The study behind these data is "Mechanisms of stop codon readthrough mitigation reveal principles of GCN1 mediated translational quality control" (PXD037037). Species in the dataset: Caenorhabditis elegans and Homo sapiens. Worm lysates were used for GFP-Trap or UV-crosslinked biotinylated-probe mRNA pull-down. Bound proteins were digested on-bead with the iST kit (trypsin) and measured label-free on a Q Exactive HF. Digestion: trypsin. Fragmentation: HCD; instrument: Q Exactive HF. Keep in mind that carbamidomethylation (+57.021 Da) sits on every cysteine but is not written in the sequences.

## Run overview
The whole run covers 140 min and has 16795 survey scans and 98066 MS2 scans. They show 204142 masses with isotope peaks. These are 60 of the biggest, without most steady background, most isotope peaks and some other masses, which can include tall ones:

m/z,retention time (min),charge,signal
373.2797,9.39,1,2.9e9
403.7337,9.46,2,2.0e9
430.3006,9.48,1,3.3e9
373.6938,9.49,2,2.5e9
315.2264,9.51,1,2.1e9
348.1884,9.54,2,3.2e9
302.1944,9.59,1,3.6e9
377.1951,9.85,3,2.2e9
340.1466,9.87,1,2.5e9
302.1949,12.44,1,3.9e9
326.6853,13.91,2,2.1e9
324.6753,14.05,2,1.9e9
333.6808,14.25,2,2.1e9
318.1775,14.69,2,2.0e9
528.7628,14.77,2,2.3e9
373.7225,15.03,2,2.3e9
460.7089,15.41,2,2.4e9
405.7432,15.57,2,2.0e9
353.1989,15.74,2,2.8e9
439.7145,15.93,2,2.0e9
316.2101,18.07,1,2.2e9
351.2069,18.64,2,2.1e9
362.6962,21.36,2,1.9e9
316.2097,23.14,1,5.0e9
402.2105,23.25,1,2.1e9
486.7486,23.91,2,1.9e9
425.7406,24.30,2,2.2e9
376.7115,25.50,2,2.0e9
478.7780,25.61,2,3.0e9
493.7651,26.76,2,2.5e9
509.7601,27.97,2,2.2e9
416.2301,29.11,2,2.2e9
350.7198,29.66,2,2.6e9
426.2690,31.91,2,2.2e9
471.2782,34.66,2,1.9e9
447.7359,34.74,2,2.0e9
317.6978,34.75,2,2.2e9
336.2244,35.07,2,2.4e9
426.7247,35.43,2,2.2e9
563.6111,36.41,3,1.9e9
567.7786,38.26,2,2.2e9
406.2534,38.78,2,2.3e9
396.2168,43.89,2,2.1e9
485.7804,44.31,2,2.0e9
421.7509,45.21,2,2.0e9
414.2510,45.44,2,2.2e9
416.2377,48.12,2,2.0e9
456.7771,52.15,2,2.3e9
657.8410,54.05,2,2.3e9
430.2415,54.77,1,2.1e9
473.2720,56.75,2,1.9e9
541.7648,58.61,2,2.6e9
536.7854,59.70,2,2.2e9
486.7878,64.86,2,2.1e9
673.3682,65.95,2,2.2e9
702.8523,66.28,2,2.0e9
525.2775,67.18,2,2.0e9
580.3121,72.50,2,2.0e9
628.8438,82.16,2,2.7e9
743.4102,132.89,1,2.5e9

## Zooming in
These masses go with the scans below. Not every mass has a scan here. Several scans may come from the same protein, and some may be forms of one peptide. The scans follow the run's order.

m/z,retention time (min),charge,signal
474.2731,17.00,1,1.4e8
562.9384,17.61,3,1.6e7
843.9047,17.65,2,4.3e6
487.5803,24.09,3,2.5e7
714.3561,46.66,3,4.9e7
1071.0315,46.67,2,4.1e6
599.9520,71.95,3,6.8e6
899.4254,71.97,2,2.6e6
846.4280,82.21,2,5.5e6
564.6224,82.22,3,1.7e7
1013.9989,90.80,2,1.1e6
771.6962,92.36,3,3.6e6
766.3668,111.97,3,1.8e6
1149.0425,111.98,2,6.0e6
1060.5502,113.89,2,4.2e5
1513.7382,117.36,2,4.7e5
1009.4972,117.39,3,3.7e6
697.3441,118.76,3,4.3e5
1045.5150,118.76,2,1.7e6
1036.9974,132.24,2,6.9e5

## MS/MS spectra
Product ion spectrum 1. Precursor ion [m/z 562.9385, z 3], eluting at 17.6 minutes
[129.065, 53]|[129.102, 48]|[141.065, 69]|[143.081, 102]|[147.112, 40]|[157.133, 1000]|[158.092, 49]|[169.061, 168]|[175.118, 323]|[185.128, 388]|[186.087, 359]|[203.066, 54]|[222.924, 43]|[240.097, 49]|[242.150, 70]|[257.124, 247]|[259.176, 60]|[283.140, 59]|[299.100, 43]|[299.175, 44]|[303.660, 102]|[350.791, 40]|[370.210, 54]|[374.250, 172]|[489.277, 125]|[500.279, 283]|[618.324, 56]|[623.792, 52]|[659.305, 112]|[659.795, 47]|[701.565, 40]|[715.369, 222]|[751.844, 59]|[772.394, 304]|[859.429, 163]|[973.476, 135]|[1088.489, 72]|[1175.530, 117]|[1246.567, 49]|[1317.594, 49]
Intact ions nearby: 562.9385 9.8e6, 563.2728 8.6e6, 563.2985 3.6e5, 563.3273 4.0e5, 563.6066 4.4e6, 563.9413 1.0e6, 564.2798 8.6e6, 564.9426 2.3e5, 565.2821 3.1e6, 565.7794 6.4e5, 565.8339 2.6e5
ID: ALGQAASDNSGPEDAKR [99%]
Annotation:
  143.081 internal-AA
  157.133 a2
  158.092 y1-NH3
  175.118 y1
  185.128 b2
  186.087 internal-GQ
  203.066 internal-SD
  242.150 b3
  257.124 internal-GQA
  370.210 b4
  374.250 y3
  489.277 y4
  618.324 y5
  623.792 y12++
  659.305 y13++
  715.369 y6
  751.844 y15++
  772.394 y7
  859.429 y8
  973.476 y9
  1088.489 y10
  1175.530 y11
  1246.567 y12
  1317.594 y13

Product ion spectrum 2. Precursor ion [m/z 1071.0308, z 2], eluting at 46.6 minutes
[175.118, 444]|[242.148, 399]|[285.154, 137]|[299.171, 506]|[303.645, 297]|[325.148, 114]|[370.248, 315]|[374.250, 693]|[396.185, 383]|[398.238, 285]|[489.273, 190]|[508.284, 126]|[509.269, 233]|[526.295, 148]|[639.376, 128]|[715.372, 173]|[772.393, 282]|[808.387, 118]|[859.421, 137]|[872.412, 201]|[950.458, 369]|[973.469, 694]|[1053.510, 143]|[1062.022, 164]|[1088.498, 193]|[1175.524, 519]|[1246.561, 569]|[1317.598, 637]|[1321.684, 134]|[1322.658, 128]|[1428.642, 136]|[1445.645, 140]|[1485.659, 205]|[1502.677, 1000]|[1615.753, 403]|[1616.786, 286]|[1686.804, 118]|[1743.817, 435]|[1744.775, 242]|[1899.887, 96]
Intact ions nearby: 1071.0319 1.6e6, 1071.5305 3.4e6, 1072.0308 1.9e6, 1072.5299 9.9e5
Against scan 1, this peptide measures about 454.25 Da heavier. The peaks in common include scan 1's y6, y7, y8, y9, y10, y11, y12 and y13. Shifted by that mass: that scan's b2 to 639.376 (b7 here).
ID: LQGVGALGQAASDNSGPEDAKR [99%]
Annotation:
  175.118 y1
  242.148 b2
  285.154 internal-QGV
  299.171 b3
  374.250 y3
  398.238 b4
  489.273 y4
  508.284 b6-H2O
  509.269 b6-NH3
  526.295 b6
  639.376 b7
  715.372 y6
  772.393 y7
  808.387 y16++
  859.421 y8
  872.412 y18++
  950.458 y20++
  973.469 y9
  1062.022 prec-H2O++
  1088.498 y10
  1175.524 y11
  1246.561 y12
  1317.598 y13
  1428.642 y14-NH3
  1445.645 y14
  1485.659 y15-NH3
  1502.677 y15
  1615.753 y16
  1686.804 y17
  1743.817 y18
  1899.887 y20

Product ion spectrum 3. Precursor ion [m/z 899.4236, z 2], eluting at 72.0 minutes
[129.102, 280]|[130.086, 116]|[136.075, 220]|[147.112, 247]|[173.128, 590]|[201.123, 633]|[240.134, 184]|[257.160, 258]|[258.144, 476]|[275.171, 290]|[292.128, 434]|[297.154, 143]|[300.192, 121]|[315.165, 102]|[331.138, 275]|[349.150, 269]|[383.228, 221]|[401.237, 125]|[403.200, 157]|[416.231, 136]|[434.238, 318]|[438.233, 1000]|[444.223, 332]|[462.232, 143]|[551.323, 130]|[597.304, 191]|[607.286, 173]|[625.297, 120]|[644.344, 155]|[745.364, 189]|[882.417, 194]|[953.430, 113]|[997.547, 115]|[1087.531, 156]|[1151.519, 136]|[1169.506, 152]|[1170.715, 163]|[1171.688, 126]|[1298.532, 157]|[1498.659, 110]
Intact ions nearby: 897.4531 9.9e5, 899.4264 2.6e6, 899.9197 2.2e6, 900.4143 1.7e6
ID: SLVTVETDAHGSFCFK [90%]
Annotation:
  129.102 y1-H2O
  130.086 y1-NH3
  147.112 y1
  173.128 a2
  201.123 b2
  292.128 internal-GSF
  300.192 b3
  383.228 b4-H2O
  401.237 b4
  953.430 y8
  1169.506 y10
  1298.532 y11
  1498.659 y13

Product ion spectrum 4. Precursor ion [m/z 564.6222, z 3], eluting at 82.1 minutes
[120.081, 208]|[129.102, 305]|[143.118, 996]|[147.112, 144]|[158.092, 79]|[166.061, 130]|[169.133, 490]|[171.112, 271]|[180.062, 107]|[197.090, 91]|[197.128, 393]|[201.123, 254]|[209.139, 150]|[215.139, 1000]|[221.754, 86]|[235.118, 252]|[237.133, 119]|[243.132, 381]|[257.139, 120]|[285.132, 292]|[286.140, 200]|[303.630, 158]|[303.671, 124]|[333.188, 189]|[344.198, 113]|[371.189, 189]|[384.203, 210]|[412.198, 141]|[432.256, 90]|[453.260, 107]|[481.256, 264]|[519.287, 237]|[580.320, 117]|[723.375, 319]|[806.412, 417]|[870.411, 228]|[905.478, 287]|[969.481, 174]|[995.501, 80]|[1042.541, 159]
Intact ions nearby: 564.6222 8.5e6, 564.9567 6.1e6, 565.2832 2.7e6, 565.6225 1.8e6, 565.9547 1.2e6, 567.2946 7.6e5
ID: IEPVFHVM[+15.9949]GFSVTGR [99%]
Annotation:
  120.081 Imm-F
  158.092 y1-NH3
  215.139 a2
  243.132 b2
  333.188 y3
  344.198 internal-PVF
  384.203 internal-VFH
  432.256 y4
  481.256 internal-PVFH
  519.287 y5
  580.320 internal-PVFHV
  723.375 b6
  806.412 y8-CH4SO
  870.411 y8
  905.478 y9-CH4SO
  969.481 b8
  1042.541 y10-CH4SO

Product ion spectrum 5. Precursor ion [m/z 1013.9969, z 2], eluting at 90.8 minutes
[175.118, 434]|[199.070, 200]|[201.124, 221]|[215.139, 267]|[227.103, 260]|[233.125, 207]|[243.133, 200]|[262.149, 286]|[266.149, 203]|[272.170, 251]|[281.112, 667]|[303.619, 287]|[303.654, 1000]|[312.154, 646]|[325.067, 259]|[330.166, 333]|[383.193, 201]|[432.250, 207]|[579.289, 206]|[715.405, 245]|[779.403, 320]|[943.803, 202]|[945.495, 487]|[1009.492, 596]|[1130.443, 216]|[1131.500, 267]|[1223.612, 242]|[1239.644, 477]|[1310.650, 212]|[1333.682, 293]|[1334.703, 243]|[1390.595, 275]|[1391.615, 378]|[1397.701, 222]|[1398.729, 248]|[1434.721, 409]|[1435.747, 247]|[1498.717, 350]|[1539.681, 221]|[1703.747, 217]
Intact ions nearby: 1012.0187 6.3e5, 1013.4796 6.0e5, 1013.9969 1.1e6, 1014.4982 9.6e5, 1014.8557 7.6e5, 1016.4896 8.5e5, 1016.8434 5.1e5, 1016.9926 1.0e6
ID: ESLAQTSSTITESLM[+15.9949]GISR [99%]
Annotation:
  175.118 y1
  199.070 b2-H2O
  262.149 y2
  312.154 b3-H2O
  330.166 b3
  383.193 b4-H2O
  432.250 y4
  579.289 y5
  715.405 y7-CH4SO
  779.403 y7
  945.495 y9-CH4SO
  1009.492 y9
  1223.612 y11
  1310.650 y12
  1333.682 y13-CH4SO
  1397.701 y13
  1498.717 y14

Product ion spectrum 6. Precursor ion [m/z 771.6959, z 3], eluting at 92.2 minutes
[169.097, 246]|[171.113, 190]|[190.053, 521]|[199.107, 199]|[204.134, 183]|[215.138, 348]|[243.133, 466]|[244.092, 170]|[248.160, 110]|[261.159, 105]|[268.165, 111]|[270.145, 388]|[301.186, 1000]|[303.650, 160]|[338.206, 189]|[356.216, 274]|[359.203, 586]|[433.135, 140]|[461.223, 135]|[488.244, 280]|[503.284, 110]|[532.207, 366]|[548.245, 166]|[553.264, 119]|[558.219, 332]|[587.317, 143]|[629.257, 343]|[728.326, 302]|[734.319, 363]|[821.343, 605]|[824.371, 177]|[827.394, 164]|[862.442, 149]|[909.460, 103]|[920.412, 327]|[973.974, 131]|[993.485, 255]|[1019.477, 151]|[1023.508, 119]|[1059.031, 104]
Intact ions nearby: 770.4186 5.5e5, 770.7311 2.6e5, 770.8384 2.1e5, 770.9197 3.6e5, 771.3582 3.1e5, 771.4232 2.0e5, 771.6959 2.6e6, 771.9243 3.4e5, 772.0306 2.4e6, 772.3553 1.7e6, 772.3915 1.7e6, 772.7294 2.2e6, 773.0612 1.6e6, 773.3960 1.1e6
ID: ELLFYPPSM[+15.9949]EAVVSGESCPGK [99%]
Annotation:
  171.113 internal-AV
  204.134 y2
  215.138 a2
  243.133 b2
  261.159 internal-LF
  301.186 y3
  338.206 b3-H2O
  356.216 b3
  503.284 b4
  532.207 internal-PSM[+15.9949]EA
  548.245 y5
  558.219 internal-PPSM[+15.9949]E
  629.257 internal-PPSM[+15.9949]EA
  734.319 y7
  821.343 y8
  824.371 y16++
  920.412 y9
  1019.477 y10

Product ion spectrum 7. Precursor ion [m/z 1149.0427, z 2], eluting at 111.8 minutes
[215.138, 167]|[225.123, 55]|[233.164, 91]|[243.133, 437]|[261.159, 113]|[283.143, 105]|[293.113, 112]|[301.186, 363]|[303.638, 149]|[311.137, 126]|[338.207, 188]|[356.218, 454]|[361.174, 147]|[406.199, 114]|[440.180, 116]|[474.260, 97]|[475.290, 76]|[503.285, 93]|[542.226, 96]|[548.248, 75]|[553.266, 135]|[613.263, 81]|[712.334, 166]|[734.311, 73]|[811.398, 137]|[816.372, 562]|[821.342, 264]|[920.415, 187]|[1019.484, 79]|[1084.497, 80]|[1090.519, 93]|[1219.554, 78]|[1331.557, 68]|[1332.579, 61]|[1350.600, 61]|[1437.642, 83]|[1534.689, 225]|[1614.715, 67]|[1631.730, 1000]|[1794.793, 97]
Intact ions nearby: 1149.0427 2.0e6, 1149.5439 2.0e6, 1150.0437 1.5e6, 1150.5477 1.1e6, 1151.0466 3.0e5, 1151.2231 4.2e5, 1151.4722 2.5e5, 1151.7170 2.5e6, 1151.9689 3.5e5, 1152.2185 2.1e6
Against scan 6, this peptide measures about 16.00 Da lighter. The peaks in common include that scan's b3, b4, y3, y5, y7, y8, y9 and y10. Moved by the same mass, divided by the ion's charge: that scan's y16++ to 816.372.
ID: ELLFYPPSMEAVVSGESCPGK [99%]
Annotation:
  215.138 a2
  225.123 b2-H2O
  233.164 internal-LF-CO
  243.133 b2
  261.159 internal-LF
  283.143 internal-FY-CO
  301.186 y3
  311.137 internal-FY
  338.207 b3-H2O
  356.218 b3
  475.290 a4
  503.285 b4
  542.226 internal-PPSME
  548.248 y5
  613.263 internal-PPSMEA
  734.311 y7
  816.372 y16++
  821.342 y8
  920.415 y9
  1019.484 y10
  1090.519 y11
  1219.554 y12
  1332.579 y13-H2O
  1350.600 y13
  1437.642 y14
  1534.689 y15
  1614.715 y16-NH3
  1631.730 y16
  1794.793 y17

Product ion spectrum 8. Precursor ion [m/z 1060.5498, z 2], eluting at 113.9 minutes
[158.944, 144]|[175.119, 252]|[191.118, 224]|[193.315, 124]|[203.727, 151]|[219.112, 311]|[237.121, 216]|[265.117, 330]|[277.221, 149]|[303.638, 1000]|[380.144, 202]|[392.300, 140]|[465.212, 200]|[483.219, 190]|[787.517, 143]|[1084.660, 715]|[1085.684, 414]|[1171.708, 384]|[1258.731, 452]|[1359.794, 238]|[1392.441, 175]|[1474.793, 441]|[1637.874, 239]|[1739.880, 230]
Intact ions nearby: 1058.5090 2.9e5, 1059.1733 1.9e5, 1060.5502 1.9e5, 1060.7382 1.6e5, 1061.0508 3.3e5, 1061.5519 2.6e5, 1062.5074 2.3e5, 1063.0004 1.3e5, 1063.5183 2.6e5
ID: AFYTYDTSSPSILTLTAIR [99%]
Annotation:
  175.119 y1
  191.118 a2
  219.112 b2
  237.121 internal-YT-CO
  265.117 internal-YT
  380.144 internal-TYD
  465.212 b4-H2O
  483.219 b4
  787.517 y7
  1084.660 y10
  1171.708 y11
  1258.731 y12
  1359.794 y13
  1474.793 y14
  1637.874 y15

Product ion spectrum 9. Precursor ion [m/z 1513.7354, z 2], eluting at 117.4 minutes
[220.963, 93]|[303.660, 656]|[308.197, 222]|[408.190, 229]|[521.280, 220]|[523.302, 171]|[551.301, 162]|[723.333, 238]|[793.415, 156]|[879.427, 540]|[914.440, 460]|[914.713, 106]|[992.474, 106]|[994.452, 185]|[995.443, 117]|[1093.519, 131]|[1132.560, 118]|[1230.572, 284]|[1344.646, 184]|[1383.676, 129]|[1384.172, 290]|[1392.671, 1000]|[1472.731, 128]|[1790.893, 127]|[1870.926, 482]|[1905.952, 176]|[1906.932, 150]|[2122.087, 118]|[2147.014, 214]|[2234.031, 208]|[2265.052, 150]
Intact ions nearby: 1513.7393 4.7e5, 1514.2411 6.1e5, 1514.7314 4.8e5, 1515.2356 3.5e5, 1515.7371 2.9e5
ID: IEPPLGWSFEPTTVELHVDGVSDICTK [90%]
Annotation:
  308.197 internal-PPL
  408.190 y3
  521.280 y4
  551.301 internal-PPLGW
  723.333 y6
  793.415 b7
  879.427 y8
  994.452 y9
  1093.519 y10
  1230.572 y11
  1383.676 y25-H2O++
  1384.172 y25-NH3++
  1392.671 y25++
  1472.731 y13
  1870.926 y17
  2147.014 y19
  2234.031 y20

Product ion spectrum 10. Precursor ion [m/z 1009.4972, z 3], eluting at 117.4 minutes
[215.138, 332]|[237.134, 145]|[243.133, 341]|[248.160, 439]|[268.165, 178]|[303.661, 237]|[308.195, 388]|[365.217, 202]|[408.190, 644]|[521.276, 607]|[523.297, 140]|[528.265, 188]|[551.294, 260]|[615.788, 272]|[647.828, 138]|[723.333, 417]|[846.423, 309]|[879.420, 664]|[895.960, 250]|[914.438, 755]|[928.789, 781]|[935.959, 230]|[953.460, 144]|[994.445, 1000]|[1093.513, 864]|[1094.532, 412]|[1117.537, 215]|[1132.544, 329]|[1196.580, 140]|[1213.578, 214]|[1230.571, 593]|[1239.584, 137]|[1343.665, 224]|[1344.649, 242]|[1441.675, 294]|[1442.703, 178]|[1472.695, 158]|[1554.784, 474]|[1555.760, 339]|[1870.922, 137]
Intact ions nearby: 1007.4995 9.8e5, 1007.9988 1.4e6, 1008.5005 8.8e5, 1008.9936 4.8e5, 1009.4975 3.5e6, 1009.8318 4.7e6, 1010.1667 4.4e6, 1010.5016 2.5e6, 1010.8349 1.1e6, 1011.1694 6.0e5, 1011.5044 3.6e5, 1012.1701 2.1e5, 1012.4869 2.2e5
Same neutral mass as scan 9, at another charge and at about the same time. Recurring here: scan 9's y3, y4, y6, y8, y9, y10, y11 and y17.
ID: IEPPLGWSFEPTTVELHVDGVSDICTK [99%]
Annotation:
  215.138 a2
  237.134 internal-HV
  243.133 b2
  248.160 y2
  268.165 internal-PLG
  308.195 internal-PPL
  365.217 internal-PPLG
  408.190 y3
  521.276 y4
  528.265 internal-PTTVE
  551.294 internal-PPLGW
  615.788 y11++
  723.333 y6
  879.420 y8
  928.789 y25+++
  935.959 y17++
  994.445 y9
  1093.513 y10
  1117.537 y20++
  1230.571 y11
  1343.665 y12
  1472.695 y13
  1554.784 b14
  1870.922 y17

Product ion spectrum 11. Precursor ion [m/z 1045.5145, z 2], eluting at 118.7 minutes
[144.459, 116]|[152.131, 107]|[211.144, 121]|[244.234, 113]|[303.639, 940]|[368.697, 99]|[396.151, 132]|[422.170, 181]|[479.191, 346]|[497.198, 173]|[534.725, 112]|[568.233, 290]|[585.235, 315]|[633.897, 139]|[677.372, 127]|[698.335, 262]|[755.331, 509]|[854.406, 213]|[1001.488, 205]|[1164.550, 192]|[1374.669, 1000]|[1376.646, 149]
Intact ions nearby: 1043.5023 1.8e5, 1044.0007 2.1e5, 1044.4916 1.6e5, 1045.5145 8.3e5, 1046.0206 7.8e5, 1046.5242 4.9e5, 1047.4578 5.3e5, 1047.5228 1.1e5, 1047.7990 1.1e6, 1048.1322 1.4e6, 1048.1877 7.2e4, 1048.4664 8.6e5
ID: QSGGTTALPLYFVGLYCDK [90%]
Annotation:
  211.144 internal-LP
  422.170 y3
  585.235 y4
  698.335 b8-H2O
  755.331 y6
  854.406 y7
  1001.488 y8
  1164.550 y9
  1374.669 y11

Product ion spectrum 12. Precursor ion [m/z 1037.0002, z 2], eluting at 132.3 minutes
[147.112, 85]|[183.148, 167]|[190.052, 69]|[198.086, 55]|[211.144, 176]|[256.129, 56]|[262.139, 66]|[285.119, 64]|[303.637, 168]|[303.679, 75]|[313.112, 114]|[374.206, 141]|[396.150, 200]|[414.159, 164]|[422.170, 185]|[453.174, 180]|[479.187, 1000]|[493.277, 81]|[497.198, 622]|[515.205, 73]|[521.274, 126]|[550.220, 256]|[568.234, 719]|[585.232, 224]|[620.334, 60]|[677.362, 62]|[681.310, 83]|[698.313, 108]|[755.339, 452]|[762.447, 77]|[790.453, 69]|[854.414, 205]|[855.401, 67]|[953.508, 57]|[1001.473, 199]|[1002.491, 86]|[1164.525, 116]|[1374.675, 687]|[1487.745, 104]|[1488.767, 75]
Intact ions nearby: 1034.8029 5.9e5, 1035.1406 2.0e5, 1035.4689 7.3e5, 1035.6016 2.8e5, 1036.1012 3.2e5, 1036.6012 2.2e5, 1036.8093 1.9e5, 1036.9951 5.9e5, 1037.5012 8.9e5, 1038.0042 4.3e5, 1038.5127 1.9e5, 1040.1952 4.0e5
Compared with scan 11, the neutral mass is about 17.03 Da lighter. Shared peaks include scan 11's y3, y4, y6, y7, y8, y9 and y11.
ID: [-17.0265]-QSGGTTALPLYFVGLYCDK [99%]
Annotation:
  147.112 y1
  183.148 internal-LP-CO
  211.144 internal-LP
  262.139 y2
  285.119 a4
  313.112 b4
  374.206 internal-PLY
  396.150 b5-H2O
  414.159 b5
  422.170 y3
  497.198 b6-H2O
  515.205 b6
  521.274 internal-PLYF
  568.234 b7-H2O
  585.232 y4
  677.362 internal-PLYFVG
  681.310 b8-H2O
  698.313 y5
  755.339 y6
  854.414 y7
  1001.473 y8
  1164.525 y9
  1374.675 y11
  1487.745 y12
  1488.767 b15

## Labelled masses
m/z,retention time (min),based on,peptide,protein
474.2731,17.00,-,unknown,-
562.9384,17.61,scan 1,ALGQAASDNSGPEDAKR,NOMO2 (or a close relative)
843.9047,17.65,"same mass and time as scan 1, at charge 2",ALGQAASDNSGPEDAKR,NOMO2 (or a close relative)
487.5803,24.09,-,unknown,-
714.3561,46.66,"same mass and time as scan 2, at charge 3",LQGVGALGQAASDNSGPEDAKR,NOMO2 (or a close relative)
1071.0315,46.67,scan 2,LQGVGALGQAASDNSGPEDAKR,NOMO2 (or a close relative)
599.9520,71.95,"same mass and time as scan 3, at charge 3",SLVTVETDAHGSFCFK,NOMO2 (or a close relative)
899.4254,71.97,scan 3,SLVTVETDAHGSFCFK,NOMO2 (or a close relative)
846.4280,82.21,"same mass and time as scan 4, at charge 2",IEPVFHVM[+15.9949]GFSVTGR,NOMO2 (or a close relative)
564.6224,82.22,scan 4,IEPVFHVM[+15.9949]GFSVTGR,NOMO2 (or a close relative)
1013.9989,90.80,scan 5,ESLAQTSSTITESLM[+15.9949]GISR,BNIP1
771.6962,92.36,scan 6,ELLFYPPSM[+15.9949]EAVVSGESCPGK,NOMO2 (or a close relative)
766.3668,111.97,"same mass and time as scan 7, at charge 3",ELLFYPPSMEAVVSGESCPGK,NOMO2 (or a close relative)
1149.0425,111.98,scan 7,ELLFYPPSMEAVVSGESCPGK,NOMO2 (or a close relative)
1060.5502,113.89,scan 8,AFYTYDTSSPSILTLTAIR,NOMO2 (or a close relative)
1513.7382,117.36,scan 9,IEPPLGWSFEPTTVELHVDGVSDICTK,NOMO2 (or a close relative)
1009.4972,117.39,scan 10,IEPPLGWSFEPTTVELHVDGVSDICTK,NOMO2 (or a close relative)
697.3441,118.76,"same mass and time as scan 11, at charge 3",QSGGTTALPLYFVGLYCDK,MRPL44
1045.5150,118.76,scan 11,QSGGTTALPLYFVGLYCDK,MRPL44
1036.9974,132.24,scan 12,[-17.0265]-QSGGTTALPLYFVGLYCDK,MRPL44

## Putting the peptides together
- Scans 1, 2, 3, 4, 6, 7, 8, 9 and 10: 7 peptides of BOS complex subunit NOMO2 (NOMO2, Q5JPE7, Homo sapiens). These scans cover residues 92-118, 320-334, 441-456, 647-665, 771-791 and 1191-1212 of its 1267 residues. Each could also come from a close relative.